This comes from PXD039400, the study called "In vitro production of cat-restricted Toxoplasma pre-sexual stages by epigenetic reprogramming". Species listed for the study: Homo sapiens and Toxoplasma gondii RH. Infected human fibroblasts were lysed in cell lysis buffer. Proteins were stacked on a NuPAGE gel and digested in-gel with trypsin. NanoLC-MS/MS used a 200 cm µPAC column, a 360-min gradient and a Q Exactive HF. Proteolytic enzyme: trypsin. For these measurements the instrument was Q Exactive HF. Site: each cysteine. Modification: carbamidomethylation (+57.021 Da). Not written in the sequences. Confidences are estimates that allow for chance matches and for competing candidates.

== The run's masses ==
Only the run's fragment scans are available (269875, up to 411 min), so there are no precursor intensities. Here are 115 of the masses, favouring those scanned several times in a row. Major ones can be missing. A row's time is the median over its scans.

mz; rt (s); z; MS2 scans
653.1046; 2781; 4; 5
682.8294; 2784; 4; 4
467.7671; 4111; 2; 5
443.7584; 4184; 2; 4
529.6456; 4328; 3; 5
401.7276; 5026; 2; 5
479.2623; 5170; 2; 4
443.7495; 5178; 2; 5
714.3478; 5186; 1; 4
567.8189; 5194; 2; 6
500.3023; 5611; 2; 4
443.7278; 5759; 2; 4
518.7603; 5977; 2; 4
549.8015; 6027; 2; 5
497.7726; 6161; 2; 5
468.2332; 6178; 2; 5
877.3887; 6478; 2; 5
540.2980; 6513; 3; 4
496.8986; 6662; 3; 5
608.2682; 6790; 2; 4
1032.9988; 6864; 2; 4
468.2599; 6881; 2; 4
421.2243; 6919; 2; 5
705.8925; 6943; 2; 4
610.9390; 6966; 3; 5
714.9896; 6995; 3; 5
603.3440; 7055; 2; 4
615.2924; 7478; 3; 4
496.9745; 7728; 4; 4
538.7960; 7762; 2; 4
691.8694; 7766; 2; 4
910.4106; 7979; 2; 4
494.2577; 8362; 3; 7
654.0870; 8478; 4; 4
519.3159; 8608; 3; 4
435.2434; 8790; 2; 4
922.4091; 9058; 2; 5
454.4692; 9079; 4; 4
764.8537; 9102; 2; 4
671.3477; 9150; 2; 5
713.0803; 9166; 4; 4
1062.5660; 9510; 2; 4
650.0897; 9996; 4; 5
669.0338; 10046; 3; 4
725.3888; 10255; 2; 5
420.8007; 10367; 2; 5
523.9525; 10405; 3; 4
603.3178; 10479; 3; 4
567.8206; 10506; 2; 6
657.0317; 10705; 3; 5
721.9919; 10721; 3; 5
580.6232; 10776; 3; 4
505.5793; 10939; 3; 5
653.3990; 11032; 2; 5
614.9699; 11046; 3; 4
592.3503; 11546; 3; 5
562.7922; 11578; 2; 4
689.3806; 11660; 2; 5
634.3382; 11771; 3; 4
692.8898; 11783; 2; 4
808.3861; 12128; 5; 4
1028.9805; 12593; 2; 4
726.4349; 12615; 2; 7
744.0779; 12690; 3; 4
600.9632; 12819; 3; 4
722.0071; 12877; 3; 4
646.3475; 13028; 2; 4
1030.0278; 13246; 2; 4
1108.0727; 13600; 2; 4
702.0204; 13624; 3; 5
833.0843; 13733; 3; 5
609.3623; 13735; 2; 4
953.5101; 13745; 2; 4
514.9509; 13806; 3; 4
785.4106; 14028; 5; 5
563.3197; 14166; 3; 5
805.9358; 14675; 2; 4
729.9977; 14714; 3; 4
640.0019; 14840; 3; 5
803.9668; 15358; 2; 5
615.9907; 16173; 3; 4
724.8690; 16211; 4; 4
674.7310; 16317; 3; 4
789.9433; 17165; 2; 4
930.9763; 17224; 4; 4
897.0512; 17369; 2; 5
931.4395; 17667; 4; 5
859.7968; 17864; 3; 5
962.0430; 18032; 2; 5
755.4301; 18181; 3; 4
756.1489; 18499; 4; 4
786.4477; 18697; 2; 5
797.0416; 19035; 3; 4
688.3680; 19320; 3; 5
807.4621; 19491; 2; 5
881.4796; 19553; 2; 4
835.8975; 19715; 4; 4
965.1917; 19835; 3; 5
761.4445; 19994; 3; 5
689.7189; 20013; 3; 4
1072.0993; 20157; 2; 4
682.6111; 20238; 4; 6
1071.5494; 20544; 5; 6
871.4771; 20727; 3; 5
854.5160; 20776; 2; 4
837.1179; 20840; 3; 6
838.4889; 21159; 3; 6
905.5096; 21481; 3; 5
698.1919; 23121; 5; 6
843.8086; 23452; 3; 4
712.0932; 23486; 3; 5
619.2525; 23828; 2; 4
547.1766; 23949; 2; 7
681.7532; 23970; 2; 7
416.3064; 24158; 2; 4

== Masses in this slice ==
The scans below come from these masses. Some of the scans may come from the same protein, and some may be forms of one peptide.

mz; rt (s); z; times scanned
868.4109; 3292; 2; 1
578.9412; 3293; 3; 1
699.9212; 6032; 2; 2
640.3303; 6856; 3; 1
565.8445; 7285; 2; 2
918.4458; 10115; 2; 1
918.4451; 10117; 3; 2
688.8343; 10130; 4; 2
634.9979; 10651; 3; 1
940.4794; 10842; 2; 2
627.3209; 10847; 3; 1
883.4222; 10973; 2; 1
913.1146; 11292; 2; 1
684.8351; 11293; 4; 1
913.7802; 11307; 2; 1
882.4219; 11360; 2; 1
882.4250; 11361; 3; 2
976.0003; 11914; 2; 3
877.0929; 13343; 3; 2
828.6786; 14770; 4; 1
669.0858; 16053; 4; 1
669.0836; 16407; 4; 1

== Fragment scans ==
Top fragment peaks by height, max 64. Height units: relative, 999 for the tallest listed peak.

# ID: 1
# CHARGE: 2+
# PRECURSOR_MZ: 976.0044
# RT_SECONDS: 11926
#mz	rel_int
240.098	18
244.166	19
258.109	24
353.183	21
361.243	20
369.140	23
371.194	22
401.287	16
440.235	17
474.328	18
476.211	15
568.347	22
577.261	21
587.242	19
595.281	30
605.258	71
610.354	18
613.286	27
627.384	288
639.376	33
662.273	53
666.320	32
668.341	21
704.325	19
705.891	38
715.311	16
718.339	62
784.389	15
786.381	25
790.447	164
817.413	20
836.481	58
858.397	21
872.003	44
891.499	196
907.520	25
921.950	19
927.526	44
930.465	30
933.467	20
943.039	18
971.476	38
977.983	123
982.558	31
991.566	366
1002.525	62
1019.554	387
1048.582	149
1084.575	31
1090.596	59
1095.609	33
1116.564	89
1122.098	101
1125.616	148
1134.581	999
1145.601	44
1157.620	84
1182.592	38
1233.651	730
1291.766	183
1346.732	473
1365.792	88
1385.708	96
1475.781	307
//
Leading candidate: AFEQELVDQTYPEILR (prob. 90%)
Peak annotations: {"401.29": "y3", "627.38": "y5", "790.45": "y6", "891.50": "y7", "1019.55": "y8", "1134.58": "y9", "1233.65": "y10", "1346.73": "y11", "1475.78": "y12", "476.21": "b4", "605.26": "b5", "718.34": "b6", "817.41": "b7", "610.35": "y5-NH3", "1002.53": "y8-NH3", "1116.56": "y9-H2O", "587.24": "b5-H2O", "577.26": "a5", "240.10": "int EQ-H2O", "258.11": "int EQ", "353.18": "int QEL-H2O", "371.19": "int QEL"}

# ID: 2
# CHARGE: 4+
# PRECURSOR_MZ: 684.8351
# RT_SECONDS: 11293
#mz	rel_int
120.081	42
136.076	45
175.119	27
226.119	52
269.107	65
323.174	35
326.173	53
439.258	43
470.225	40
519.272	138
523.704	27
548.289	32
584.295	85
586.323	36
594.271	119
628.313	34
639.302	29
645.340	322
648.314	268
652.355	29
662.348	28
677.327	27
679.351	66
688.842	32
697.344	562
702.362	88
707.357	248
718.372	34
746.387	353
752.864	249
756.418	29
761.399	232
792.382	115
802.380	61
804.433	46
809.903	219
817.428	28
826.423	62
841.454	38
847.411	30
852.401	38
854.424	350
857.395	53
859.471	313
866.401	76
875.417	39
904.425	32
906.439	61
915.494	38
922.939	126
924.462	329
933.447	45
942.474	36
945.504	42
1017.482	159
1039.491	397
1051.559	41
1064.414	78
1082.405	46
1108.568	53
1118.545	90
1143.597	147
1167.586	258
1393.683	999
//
Leading candidate: MHPVEIFYTPQPEKDYLEACIR (prob. 99%)
Peak annotations: {"175.12": "y1", "519.27": "y4", "648.31": "y5", "761.40": "y6", "924.46": "y7", "1039.49": "y8", "1167.59": "y9", "584.30": "y9^2", "1393.68": "y11", "697.34": "y11^2", "809.90": "y13^2", "677.33": "y16^3", "269.11": "b2", "594.27": "b5", "707.36": "b6", "854.42": "b7", "1017.48": "b8", "1118.55": "b9", "752.86": "y12-NH3^2", "933.45": "y15-NH3^2", "226.12": "int PQ", "323.17": "int PQP", "326.17": "int PVE", "439.26": "int PVEI", "470.23": "int PEKD", "586.32": "int PVEIF", "120.08": "immonium F", "136.08": "immonium Y"}
Likely co-fragmented peptide: GAGAGGM[+15.9949]NFDTSLITPEMLR (3+), giving y4 548.29, y5 645.34, y6 746.39, y7 859.47

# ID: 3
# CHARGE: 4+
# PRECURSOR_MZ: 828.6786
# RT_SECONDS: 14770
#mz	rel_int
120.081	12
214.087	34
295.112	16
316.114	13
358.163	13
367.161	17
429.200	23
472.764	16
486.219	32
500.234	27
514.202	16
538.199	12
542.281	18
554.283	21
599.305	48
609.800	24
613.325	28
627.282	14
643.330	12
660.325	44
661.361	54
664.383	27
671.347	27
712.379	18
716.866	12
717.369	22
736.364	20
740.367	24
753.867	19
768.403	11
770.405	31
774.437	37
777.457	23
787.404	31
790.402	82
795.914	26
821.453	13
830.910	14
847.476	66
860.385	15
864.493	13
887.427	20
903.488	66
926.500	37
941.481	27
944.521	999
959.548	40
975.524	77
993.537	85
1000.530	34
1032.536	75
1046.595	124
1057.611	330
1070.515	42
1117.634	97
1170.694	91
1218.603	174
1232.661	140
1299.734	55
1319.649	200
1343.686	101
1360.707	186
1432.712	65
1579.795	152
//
Leading candidate: TAIQIHISEPPGDM[+15.9949]LIFLTGEEEIEQTKR (prob. 90%)
Peak annotations: {"661.36": "y5", "774.44": "y6", "903.49": "y7", "1032.54": "y8", "1218.60": "y10", "609.80": "y10^2", "1319.65": "y11", "660.33": "y11^2", "1432.71": "y12", "716.87": "y12^2", "1579.80": "y13", "790.40": "y13^2", "664.38": "b6", "777.46": "b7", "864.49": "b8", "993.54": "b9", "753.87": "b14^2", "847.48": "b8-NH3", "975.52": "b9-H2O", "671.35": "b13-H2O^2", "316.11": "int GEE", "367.16": "int PPGD", "500.23": "int EIEQ", "627.28": "int PPGDM[+15.9949]L", "120.08": "immonium F"}
Likely co-fragmented peptide: AVADEILPPSFLLDR (2+), giving b5 486.22, b6 599.31, y8 944.52, y10 1170.69, y11 1299.73

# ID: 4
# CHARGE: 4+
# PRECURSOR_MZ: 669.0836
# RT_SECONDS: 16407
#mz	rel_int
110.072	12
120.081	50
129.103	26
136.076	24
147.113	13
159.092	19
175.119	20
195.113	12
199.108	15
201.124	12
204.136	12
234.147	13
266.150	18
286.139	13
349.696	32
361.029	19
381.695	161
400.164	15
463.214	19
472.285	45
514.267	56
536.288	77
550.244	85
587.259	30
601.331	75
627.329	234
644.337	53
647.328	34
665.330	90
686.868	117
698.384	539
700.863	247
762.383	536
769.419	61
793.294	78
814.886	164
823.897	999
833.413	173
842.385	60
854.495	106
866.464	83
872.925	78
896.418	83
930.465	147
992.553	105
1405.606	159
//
Leading candidate: KLGIDDLVHFDFMDPPAPETLM[+15.9949]R (prob. 90%)
Peak annotations: {"175.12": "y1", "536.29": "y4", "665.33": "y5", "762.38": "y6", "381.70": "y6^2", "833.41": "y7", "930.47": "y8", "514.27": "y9^2", "854.50": "b8", "627.33": "b11^2", "700.86": "b12^2", "823.90": "b14^2", "472.29": "y4-CH4SO", "601.33": "y5-CH4SO", "647.33": "y5-H2O", "698.38": "y6-CH4SO", "349.70": "y6-CH4SO^2", "769.42": "y7-CH4SO", "814.89": "b14-H2O^2", "195.11": "int PP", "266.15": "int PPA", "286.14": "int GID", "400.16": "int HFD", "110.07": "immonium H", "120.08": "immonium F"}

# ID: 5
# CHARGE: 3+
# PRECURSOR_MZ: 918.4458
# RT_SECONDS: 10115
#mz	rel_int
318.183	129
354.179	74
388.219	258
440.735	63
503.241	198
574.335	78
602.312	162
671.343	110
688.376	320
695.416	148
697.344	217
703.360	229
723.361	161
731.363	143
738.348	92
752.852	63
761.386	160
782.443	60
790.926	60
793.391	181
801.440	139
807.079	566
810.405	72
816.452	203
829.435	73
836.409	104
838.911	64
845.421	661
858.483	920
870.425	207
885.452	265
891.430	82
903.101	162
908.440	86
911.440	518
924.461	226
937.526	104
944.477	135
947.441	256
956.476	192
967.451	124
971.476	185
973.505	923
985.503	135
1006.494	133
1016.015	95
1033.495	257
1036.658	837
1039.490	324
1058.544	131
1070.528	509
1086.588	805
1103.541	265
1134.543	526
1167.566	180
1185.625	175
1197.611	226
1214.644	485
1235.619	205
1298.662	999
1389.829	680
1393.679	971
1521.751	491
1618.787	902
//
Leading candidate: M[+15.9949]HPVEIFYTPQPEKDYLEACIR as its M+1 isotope (prob. 90%)
Peak annotations: {"761.39": "y6", "924.46": "y7", "1039.49": "y8", "1167.57": "y9", "1393.68": "y11", "697.34": "y11^2", "1521.75": "y12", "1618.79": "y13", "723.36": "b6", "870.43": "b7", "1033.50": "b8", "1134.54": "b9", "752.85": "y12-NH3^2", "1006.49": "y16-H2O^2", "1070.53": "b9-CH4SO"}

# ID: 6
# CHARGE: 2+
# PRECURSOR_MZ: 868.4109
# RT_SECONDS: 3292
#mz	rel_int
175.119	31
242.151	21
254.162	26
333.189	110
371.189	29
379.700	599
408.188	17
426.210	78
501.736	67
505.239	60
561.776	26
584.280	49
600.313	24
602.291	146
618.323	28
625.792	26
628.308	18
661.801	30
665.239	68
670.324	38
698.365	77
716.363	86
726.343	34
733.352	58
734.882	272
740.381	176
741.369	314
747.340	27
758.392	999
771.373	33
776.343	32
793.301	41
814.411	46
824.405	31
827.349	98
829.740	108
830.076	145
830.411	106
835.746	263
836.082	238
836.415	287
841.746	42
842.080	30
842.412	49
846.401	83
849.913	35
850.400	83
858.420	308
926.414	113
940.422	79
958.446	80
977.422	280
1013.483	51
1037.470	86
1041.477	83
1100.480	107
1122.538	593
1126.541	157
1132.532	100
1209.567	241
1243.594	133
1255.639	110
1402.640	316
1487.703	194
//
Leading candidate: ALGATGFDEDPRGDSAR as its M+1 isotope (prob. 90%)
Peak annotations: {"175.12": "y1", "333.19": "y3", "505.24": "y5", "758.39": "y7", "501.74": "y9^2", "747.34": "y14^2", "242.15": "b3", "618.32": "b7", "733.35": "b8", "977.42": "b10", "1402.64": "b14", "740.38": "y7-H2O", "741.37": "y7-NH3", "600.31": "b7-H2O", "426.21": "int DPRG", "584.28": "int PRGDSA"}

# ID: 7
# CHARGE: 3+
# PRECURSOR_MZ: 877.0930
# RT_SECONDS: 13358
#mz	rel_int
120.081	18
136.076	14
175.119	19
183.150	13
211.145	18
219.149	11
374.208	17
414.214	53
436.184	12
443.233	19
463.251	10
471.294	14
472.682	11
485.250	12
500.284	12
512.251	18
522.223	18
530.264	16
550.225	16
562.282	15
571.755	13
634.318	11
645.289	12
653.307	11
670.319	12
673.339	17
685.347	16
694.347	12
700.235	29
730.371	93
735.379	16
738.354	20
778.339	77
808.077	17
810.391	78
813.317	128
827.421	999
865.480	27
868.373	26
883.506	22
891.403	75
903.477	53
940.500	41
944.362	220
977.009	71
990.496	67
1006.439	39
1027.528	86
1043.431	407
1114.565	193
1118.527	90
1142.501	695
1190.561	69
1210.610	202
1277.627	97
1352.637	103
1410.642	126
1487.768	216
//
Leading candidate: HSECGELMVVPLYSSLPPAMQQR (prob. 99%)
Peak annotations: {"175.12": "y1", "562.28": "y4", "730.37": "y6", "827.42": "y7", "414.21": "y7^2", "940.50": "y8", "1027.53": "y9", "1114.57": "y10", "1277.63": "y11", "1487.77": "y13", "700.24": "b6", "813.32": "b7", "944.36": "b8", "472.68": "b8^2", "1043.43": "b9", "522.22": "b9^2", "1142.50": "b10", "571.76": "b10^2", "1352.64": "b12", "810.39": "y7-NH3", "735.38": "y13-H2O^2", "183.15": "int PL-CO", "211.15": "int PL", "374.21": "int PLY", "653.31": "int PPAMQQ", "136.08": "immonium Y"}

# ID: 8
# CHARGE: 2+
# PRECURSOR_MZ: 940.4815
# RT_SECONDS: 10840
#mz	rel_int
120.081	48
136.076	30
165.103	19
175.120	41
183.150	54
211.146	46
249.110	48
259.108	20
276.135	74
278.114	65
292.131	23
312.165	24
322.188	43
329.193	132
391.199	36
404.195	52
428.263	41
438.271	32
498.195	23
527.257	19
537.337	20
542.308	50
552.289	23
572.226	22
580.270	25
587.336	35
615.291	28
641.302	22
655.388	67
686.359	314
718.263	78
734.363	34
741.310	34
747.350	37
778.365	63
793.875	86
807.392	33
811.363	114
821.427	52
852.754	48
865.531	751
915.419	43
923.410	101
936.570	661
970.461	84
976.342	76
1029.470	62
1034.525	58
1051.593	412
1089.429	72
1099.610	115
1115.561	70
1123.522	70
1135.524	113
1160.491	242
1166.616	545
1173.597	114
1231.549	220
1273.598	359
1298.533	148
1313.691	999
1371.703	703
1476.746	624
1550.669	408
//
Leading candidate: FQQYFDDAPILNVPGR (prob. 90%)
Peak annotations: {"175.12": "y1", "329.19": "y3", "428.26": "y4", "542.31": "y5", "655.39": "y6", "865.53": "y8", "936.57": "y9", "1051.59": "y10", "1166.62": "y11", "1313.69": "y12", "1476.75": "y13", "276.14": "b2", "404.20": "b3", "312.17": "y3-NH3", "259.11": "b2-NH3", "183.15": "int PI-CO", "211.15": "int PI", "292.13": "int QY", "438.27": "int PILN", "537.34": "int PILNV", "120.08": "immonium F", "136.08": "immonium Y"}

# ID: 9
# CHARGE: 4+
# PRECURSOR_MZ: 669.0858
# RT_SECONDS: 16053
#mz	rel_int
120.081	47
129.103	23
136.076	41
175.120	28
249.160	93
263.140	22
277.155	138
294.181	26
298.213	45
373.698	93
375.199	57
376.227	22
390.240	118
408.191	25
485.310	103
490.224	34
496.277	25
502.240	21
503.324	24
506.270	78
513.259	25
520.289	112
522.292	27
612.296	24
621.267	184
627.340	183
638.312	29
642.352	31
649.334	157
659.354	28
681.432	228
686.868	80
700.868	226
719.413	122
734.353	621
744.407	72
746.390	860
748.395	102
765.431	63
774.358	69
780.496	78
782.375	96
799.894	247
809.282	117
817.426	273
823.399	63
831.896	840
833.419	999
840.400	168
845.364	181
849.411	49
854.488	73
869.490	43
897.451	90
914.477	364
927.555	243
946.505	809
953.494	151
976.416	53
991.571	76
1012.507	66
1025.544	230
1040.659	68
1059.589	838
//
The same precursor as scan 4, but 6 min earlier. A modification may sit on another residue here, which would move the fragments between the two sites. The peaks in common include that scan's b8, b11^2, b12^2 and y1.
Leading candidate: KLGIDDLVHFDFM[+15.9949]DPPAPETLMR (prob. 99%)
Peak annotations: {"175.12": "y1", "520.29": "y4", "649.33": "y5", "746.39": "y6", "373.70": "y6^2", "817.43": "y7", "914.48": "y8", "506.27": "y9^2", "642.35": "b6", "854.49": "b8", "991.57": "b9", "496.28": "b9^2", "627.34": "b11^2", "700.87": "b12^2", "831.90": "b14^2", "897.45": "y8-NH3", "120.08": "immonium F"}

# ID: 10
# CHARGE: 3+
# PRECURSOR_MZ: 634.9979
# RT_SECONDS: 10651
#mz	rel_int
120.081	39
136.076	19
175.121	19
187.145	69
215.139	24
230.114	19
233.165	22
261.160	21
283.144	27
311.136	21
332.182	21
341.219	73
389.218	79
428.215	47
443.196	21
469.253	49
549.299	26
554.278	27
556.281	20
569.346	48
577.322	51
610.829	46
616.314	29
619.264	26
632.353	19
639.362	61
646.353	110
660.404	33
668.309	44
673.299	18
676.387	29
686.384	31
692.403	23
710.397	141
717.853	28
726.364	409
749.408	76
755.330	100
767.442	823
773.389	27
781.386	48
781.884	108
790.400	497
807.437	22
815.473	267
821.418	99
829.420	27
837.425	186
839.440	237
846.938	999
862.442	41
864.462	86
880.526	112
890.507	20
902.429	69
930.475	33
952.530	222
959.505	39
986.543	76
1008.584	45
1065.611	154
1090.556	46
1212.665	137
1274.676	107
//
Leading candidate: TTQMTQFLIEAGLHQGK (prob. 90%)
Peak annotations: {"469.25": "y4", "639.36": "y6", "710.40": "y7", "839.44": "y8", "952.53": "y9", "1065.61": "y10", "673.30": "b6-H2O", "120.08": "immonium F"}

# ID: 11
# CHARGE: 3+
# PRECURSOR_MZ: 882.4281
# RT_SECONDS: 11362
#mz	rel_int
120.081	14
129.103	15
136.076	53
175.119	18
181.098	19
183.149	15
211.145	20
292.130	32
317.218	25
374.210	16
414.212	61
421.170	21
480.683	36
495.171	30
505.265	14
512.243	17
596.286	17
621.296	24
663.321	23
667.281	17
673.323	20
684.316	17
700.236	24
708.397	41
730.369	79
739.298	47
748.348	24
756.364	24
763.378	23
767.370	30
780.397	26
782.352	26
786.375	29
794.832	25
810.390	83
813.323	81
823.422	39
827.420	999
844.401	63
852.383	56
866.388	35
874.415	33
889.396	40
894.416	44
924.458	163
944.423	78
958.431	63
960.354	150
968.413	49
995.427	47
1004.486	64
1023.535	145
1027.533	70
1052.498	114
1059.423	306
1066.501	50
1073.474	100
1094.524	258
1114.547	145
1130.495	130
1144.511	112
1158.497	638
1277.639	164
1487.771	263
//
Compared with scan 7, this peptide measures about 16.01 Da heavier. Shared peaks include scan 7's b7, y1, y6, y7, y7^2, y9, y11 and y13. Moved by the same mass, divided by the ion's charge: scan 7's b8 to 960.35, b8^2 to 480.68, b9 to 1059.42, b10 to 1158.50.
Leading candidate: HSECGELM[+15.9949]VVPLYSSLPPAMQQR (prob. 99%)
Peak annotations: {"175.12": "y1", "730.37": "y6", "827.42": "y7", "414.21": "y7^2", "1027.53": "y9", "1277.64": "y11", "1487.77": "y13", "700.24": "b6", "813.32": "b7", "960.35": "b8", "480.68": "b8^2", "1059.42": "b9", "1158.50": "b10", "810.39": "y7-NH3", "505.27": "y9-H2O^2", "995.43": "b9-CH4SO", "1130.50": "a10", "183.15": "int PL-CO", "211.15": "int PL", "374.21": "int PLY", "136.08": "immonium Y"}
Likely co-fragmented peptide: YQEYISAHEQDALAVTDYDILGK (3+), giving b2 292.13, y3 317.22, b3 421.17, y6 708.40, y7 823.42, y9 1023.54

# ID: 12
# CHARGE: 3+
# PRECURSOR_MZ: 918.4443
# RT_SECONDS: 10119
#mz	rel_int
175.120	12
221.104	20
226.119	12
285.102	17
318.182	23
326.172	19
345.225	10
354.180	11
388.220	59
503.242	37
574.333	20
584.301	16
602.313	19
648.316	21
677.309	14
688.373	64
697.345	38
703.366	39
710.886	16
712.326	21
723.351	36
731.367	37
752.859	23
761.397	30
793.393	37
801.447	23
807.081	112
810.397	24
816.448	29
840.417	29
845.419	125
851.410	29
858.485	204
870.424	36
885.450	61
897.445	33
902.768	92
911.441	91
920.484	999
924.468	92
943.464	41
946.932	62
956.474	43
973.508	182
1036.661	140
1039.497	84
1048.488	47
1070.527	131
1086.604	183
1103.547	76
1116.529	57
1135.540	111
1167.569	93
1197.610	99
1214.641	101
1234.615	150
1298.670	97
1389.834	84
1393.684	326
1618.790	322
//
Leading candidate: M[+15.9949]HPVEIFYTPQPEKDYLEACIR as its M+1 isotope (prob. 98%)
Peak annotations: {"175.12": "y1", "648.32": "y5", "761.40": "y6", "924.47": "y7", "1039.50": "y8", "584.30": "y9^2", "1393.68": "y11", "697.35": "y11^2", "1618.79": "y13", "1234.62": "y20^2", "285.10": "b2", "723.35": "b6", "870.42": "b7", "752.86": "y12-NH3^2", "851.41": "y14-H2O^2", "221.10": "b2-CH4SO", "1070.53": "b9-CH4SO", "1116.53": "b9-H2O", "326.17": "int PVE"}

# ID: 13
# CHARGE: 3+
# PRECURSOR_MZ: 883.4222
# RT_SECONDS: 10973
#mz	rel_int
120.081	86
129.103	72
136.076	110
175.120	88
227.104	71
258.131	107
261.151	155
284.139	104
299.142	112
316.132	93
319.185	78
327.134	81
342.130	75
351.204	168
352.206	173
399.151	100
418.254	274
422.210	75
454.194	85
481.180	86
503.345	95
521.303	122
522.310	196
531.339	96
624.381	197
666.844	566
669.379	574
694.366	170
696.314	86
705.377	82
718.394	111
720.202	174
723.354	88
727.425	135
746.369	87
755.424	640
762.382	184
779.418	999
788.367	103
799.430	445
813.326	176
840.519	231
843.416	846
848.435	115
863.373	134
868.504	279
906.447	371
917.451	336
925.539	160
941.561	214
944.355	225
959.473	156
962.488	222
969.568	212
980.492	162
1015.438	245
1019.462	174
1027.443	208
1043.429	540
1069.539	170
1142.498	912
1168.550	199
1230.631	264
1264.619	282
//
Leading candidate: HSECGELMVVPLYSSLPPAM[+15.9949]QQR as its M+3 isotope (prob. 75%)
Peak annotations: {"175.12": "y1", "746.37": "y6", "843.42": "y7", "422.21": "y7^2", "813.33": "b7", "944.36": "b8", "1043.43": "b9", "1142.50": "b10", "779.42": "y7-CH4SO", "1015.44": "a9", "316.13": "int PAM[+15.9949]", "136.08": "immonium Y"}

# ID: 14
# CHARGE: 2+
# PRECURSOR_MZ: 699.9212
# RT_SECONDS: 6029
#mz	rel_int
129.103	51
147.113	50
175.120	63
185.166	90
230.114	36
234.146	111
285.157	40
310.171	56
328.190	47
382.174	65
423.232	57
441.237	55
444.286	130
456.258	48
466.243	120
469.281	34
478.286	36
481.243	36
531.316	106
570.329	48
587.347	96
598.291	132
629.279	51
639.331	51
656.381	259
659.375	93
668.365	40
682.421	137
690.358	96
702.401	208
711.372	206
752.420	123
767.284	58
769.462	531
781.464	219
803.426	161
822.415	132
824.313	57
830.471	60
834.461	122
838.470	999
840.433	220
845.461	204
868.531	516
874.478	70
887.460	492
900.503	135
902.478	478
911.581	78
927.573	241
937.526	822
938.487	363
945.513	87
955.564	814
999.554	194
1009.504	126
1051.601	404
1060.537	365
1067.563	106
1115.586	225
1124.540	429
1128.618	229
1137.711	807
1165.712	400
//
Leading candidate: ARVESLLVSPISK (prob. 98%)
Peak annotations: {"147.11": "y1", "234.15": "y2", "444.29": "y4", "531.32": "y5", "456.26": "b4", "656.38": "b6", "769.46": "b7", "868.53": "b8", "955.56": "b9", "478.29": "b9^2", "1165.71": "b11", "129.10": "y1-H2O", "469.28": "b9-H2O^2", "927.57": "a9", "1137.71": "a11"}

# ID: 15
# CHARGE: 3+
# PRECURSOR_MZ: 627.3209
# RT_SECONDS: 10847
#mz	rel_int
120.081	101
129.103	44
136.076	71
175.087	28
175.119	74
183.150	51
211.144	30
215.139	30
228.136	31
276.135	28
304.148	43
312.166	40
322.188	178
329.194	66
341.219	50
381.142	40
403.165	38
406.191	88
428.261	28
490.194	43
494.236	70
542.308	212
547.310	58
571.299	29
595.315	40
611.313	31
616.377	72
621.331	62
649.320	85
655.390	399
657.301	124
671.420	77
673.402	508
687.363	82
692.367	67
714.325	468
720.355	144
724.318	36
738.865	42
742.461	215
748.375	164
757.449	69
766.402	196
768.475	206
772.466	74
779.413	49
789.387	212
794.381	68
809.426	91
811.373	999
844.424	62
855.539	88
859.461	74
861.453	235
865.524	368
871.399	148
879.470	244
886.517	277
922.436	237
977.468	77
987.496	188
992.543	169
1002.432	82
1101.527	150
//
The same neutral mass as scan 8, at another charge and at about the same time. Shared peaks include that scan's b2, y1, y3, y4, y5, y6 and y8.
Leading candidate: FQQYFDDAPILNVPGR (prob. 99%)
Peak annotations: {"175.12": "y1", "329.19": "y3", "428.26": "y4", "542.31": "y5", "655.39": "y6", "768.48": "y7", "865.52": "y8", "276.14": "b2", "714.33": "b5", "312.17": "y3-NH3", "341.22": "int ILN", "120.08": "immonium F", "136.08": "immonium Y"}

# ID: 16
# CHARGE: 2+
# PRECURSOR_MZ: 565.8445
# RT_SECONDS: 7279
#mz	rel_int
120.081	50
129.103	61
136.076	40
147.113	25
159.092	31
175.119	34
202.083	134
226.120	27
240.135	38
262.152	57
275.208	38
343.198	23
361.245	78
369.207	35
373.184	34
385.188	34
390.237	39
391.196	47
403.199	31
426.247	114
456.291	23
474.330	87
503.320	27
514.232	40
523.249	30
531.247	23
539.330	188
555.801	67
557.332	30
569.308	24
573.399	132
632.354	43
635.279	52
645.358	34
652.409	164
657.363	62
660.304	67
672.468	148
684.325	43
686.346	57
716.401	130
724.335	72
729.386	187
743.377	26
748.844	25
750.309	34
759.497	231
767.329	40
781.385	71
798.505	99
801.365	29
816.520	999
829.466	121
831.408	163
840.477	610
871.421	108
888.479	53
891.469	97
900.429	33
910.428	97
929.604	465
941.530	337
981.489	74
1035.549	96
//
Leading candidate: SNLGSVVITLK (prob. 99%)
Peak annotations: {"147.11": "y1", "361.25": "y3", "474.33": "y4", "573.40": "y5", "672.47": "y6", "759.50": "y7", "816.52": "y8", "929.60": "y9", "202.08": "b2", "657.36": "b7", "129.10": "y1-H2O", "798.51": "y8-H2O", "557.33": "precursor-NH3^2", "343.20": "int GSVV"}

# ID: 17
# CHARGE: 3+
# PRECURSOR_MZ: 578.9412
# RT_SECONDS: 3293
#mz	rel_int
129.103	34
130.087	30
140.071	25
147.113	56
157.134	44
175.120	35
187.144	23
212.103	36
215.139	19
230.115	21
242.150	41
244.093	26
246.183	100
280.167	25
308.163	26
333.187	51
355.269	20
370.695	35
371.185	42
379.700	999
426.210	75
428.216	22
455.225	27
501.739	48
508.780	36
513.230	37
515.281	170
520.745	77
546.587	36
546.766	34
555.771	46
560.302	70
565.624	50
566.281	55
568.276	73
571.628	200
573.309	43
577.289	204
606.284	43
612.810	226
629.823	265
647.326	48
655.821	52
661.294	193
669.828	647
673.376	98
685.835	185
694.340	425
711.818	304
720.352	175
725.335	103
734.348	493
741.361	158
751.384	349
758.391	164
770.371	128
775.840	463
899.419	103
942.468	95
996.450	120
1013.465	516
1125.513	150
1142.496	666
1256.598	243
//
Leading candidate: ALGATGFDEDPRGDSAR (prob. 99%)
Peak annotations: {"175.12": "y1", "333.19": "y3", "758.39": "y7", "379.70": "y7^2", "501.74": "y9^2", "661.29": "y12^2", "711.82": "y13^2", "775.84": "y15^2", "242.15": "b3", "741.36": "y7-NH3", "370.70": "y7-H2O^2", "371.19": "y7-NH3^2", "157.13": "a2", "212.10": "int GAT-H2O", "230.12": "int GAT", "426.21": "int DPRG"}

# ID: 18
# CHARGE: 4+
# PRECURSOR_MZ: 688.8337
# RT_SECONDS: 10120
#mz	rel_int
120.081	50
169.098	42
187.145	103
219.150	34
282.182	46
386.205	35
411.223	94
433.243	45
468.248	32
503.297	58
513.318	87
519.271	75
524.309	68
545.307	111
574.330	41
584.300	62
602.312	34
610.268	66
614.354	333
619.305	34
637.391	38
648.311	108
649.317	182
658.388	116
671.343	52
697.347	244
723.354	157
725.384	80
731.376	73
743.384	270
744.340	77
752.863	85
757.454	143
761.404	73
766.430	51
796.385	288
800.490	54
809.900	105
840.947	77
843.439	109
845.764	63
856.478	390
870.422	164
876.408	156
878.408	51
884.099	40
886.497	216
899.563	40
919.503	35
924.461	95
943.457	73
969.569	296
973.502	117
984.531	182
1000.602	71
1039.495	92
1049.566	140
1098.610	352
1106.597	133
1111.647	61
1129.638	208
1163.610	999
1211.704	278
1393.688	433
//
Compared with scan 2, this peptide measures about 15.99 Da heavier. Recurring here: that scan's y5, y6, y7, y8, y9^2, y11, y11^2 and y13^2. Shifted by that mass: scan 2's b5 to 610.27, b6 to 723.35, b7 to 870.42.
Leading candidate: M[+15.9949]HPVEIFYTPQPEKDYLEACIR (prob. 99%)
Peak annotations: {"519.27": "y4", "648.31": "y5", "761.40": "y6", "924.46": "y7", "1039.50": "y8", "584.30": "y9^2", "1393.69": "y11", "697.35": "y11^2", "809.90": "y13^2", "610.27": "b5", "723.35": "b6", "870.42": "b7", "743.38": "y6-H2O", "752.86": "y12-NH3^2", "120.08": "immonium F"}

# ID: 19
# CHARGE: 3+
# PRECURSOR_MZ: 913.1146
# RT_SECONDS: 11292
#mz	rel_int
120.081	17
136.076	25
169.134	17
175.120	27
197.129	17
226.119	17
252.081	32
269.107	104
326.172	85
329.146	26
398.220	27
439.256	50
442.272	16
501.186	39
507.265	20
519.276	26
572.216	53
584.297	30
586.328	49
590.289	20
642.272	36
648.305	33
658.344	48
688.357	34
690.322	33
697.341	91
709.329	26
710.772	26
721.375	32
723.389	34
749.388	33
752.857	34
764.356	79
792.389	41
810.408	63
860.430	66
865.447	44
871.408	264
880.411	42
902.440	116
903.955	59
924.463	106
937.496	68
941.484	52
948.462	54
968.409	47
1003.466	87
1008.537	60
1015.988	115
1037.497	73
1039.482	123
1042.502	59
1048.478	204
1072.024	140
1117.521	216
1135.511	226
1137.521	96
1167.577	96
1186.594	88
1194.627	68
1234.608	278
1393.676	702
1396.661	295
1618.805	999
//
Leading candidate: MHPVEIFYTPQPEKDYLEACIR as its M+1 isotope (prob. 99%)
Peak annotations: {"175.12": "y1", "519.28": "y4", "648.31": "y5", "924.46": "y7", "1039.48": "y8", "1167.58": "y9", "584.30": "y9^2", "1393.68": "y11", "697.34": "y11^2", "1618.81": "y13", "860.43": "y14^2", "1072.02": "y17^2", "1234.61": "y20^2", "269.11": "b2", "752.86": "y12-NH3^2", "169.13": "int PV-CO", "197.13": "int PV", "226.12": "int PQ", "326.17": "int PVE", "439.26": "int PVEI", "749.39": "int PVEIFY", "120.08": "immonium F", "136.08": "immonium Y"}

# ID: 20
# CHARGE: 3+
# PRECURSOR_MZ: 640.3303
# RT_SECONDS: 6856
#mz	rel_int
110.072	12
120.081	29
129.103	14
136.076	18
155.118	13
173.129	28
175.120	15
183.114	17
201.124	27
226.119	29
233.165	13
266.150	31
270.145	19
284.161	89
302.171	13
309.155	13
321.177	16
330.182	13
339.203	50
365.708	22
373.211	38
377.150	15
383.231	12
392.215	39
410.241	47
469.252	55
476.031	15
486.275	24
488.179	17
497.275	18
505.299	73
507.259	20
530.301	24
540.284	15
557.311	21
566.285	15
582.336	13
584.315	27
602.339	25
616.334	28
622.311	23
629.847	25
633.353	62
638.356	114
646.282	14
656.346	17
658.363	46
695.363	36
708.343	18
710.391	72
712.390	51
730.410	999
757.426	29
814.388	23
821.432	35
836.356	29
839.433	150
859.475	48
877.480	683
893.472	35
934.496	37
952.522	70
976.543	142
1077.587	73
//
Compared with scan 10, the neutral mass is about 16.00 Da heavier. The peaks in common include scan 10's y4, y7, y8 and y9.
Leading candidate: TTQM[+15.9949]TQFLIEAGLHQGK (prob. 90%)
Peak annotations: {"469.25": "y4", "582.34": "y5", "710.39": "y7", "839.43": "y8", "952.52": "y9", "129.10": "y1-H2O", "821.43": "y8-H2O", "712.39": "y13-H2O^2", "836.36": "b7-H2O", "110.07": "immonium H", "120.08": "immonium F"}

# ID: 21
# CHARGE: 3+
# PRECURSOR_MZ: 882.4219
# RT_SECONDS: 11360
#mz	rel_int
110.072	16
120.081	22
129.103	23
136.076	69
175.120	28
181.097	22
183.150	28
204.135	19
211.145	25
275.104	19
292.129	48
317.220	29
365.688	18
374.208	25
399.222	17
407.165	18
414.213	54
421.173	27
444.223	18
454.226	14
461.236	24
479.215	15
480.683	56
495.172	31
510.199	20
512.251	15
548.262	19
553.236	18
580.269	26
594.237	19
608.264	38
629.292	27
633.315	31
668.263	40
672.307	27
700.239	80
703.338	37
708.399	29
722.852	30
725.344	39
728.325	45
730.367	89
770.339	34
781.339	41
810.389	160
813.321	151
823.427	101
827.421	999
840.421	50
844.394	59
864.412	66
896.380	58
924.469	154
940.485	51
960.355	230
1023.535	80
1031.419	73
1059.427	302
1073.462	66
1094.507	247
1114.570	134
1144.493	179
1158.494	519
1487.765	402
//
Same precursor as scan 11 and at about the same time. The peaks in common include that scan's b8^2, b9, b10, y1, y6, y7, y7^2 and y13.
Leading candidate: HSECGELM[+15.9949]VVPLYSSLPPAMQQR (prob. 99%)
Peak annotations: {"175.12": "y1", "633.32": "y5", "730.37": "y6", "365.69": "y6^2", "827.42": "y7", "414.21": "y7^2", "1114.57": "y10", "1487.77": "y13", "700.24": "b6", "813.32": "b7", "407.17": "b7^2", "960.36": "b8", "480.68": "b8^2", "1059.43": "b9", "1158.49": "b10", "810.39": "y7-NH3", "183.15": "int PL-CO", "211.15": "int PL", "374.21": "int PLY", "110.07": "immonium H", "136.08": "immonium Y"}
Likely co-fragmented peptide: YQEYISAHEQDALAVTDYDILGK (3+), giving y2 204.14, b2 292.13, y3 317.22, b3 421.17, y6 708.40, y7 823.43, y8 924.47, y9 1023.54

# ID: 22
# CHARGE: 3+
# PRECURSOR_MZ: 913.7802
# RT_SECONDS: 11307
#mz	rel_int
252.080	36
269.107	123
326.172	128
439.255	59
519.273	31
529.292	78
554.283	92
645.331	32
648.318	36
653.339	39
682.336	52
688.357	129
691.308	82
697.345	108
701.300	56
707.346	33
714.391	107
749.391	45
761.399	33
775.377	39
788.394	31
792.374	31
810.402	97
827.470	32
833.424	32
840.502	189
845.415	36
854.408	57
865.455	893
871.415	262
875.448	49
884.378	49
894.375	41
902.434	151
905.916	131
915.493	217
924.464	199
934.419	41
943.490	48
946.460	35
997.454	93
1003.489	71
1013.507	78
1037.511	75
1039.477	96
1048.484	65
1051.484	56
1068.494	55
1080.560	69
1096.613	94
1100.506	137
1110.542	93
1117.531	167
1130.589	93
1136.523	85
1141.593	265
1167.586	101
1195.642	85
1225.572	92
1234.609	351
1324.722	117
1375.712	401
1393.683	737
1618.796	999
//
Leading candidate: MHPVEIFYTPQPEKDYLEACIR as its M+3 isotope (prob. 99%)
Peak annotations: {"519.27": "y4", "648.32": "y5", "761.40": "y6", "924.46": "y7", "1167.59": "y9", "1393.68": "y11", "697.35": "y11^2", "1618.80": "y13", "1234.61": "y20^2", "269.11": "b2", "326.17": "int PVE", "439.26": "int PVEI", "749.39": "int PVEIFY"}

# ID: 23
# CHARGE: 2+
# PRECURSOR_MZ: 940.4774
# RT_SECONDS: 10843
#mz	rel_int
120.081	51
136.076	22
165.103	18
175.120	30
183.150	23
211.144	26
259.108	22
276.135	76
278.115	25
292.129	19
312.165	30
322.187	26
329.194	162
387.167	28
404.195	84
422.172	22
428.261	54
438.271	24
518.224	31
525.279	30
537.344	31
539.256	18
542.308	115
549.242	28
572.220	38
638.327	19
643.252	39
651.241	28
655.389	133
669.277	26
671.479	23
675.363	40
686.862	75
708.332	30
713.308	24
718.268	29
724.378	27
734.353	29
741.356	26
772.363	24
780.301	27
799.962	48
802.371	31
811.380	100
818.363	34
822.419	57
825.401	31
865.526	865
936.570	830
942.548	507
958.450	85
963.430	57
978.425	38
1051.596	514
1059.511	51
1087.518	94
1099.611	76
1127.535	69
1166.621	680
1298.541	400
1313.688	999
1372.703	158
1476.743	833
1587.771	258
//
Same neutral mass as scan 15, in a different charge state and at about the same time. The peaks in common include scan 15's b2, y1, y3, y4, y5, y6 and y8.
Leading candidate: FQQYFDDAPILNVPGR (prob. 99%)
Peak annotations: {"175.12": "y1", "329.19": "y3", "428.26": "y4", "542.31": "y5", "655.39": "y6", "865.53": "y8", "936.57": "y9", "1051.60": "y10", "1166.62": "y11", "1313.69": "y12", "1476.74": "y13", "276.14": "b2", "404.20": "b3", "312.17": "y3-NH3", "525.28": "y5-NH3", "1587.77": "y14-NH3", "259.11": "b2-NH3", "387.17": "b3-NH3", "549.24": "b4-H2O", "183.15": "int PI-CO", "211.14": "int PI", "292.13": "int QY", "438.27": "int PILN", "537.34": "int PILNV", "120.08": "immonium F", "136.08": "immonium Y"}

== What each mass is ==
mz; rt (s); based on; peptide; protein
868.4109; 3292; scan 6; ALGATGFDEDPRGDSAR as its M+1 isotope; RNA helicase (B6KK38)
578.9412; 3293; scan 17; ALGATGFDEDPRGDSAR; RNA helicase (B6KK38)
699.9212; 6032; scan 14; ARVESLLVSPISK; RNA helicase (B6KK38)
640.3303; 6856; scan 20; TTQM[+15.9949]TQFLIEAGLHQGK; RNA helicase (B6KK38)
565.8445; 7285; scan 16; SNLGSVVITLK; RNA helicase (B6KK38)
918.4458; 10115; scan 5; M[+15.9949]HPVEIFYTPQPEKDYLEACIR as its M+1 isotope; RNA helicase (B6KK38)
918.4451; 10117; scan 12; M[+15.9949]HPVEIFYTPQPEKDYLEACIR as its M+1 isotope; RNA helicase (B6KK38)
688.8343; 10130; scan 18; M[+15.9949]HPVEIFYTPQPEKDYLEACIR; RNA helicase (B6KK38)
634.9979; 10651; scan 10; TTQMTQFLIEAGLHQGK; RNA helicase (B6KK38)
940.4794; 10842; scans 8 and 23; FQQYFDDAPILNVPGR; RNA helicase (B6KK38)
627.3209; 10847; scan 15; FQQYFDDAPILNVPGR; RNA helicase (B6KK38)
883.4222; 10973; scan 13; HSECGELMVVPLYSSLPPAM[+15.9949]QQR as its M+3 isotope (uncertain); RNA helicase (B6KK38), if the peptide is right
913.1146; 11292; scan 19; MHPVEIFYTPQPEKDYLEACIR as its M+1 isotope; RNA helicase (B6KK38)
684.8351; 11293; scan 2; MHPVEIFYTPQPEKDYLEACIR; RNA helicase (B6KK38)
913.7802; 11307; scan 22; MHPVEIFYTPQPEKDYLEACIR as its M+3 isotope; RNA helicase (B6KK38)
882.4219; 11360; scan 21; HSECGELM[+15.9949]VVPLYSSLPPAMQQR; RNA helicase (B6KK38)
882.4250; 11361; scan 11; HSECGELM[+15.9949]VVPLYSSLPPAMQQR; RNA helicase (B6KK38)
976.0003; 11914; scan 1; AFEQELVDQTYPEILR; RNA helicase (B6KK38)
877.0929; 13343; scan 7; HSECGELMVVPLYSSLPPAMQQR; RNA helicase (B6KK38)
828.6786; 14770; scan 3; TAIQIHISEPPGDM[+15.9949]LIFLTGEEEIEQTKR; RNA helicase (B6KK38)
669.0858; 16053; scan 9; KLGIDDLVHFDFM[+15.9949]DPPAPETLMR; RNA helicase (B6KK38)
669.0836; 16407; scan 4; KLGIDDLVHFDFMDPPAPETLM[+15.9949]R; RNA helicase (B6KK38)

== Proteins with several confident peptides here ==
- Scans 1, 2, 3, 4, 5, 6, 7, 8, 9, 10, 11, 12, 14, 15, 16, 17, 18, 19, 20, 21, 22 and 23: 10 peptides of RNA helicase (BN1205_022010, B6KK38, Toxoplasma gondii). These scans cover residues 15-31, 154-170, 284-350, 359-381, 434-446 and 472-521 of its 801 residues. Scan 13 may belong here too.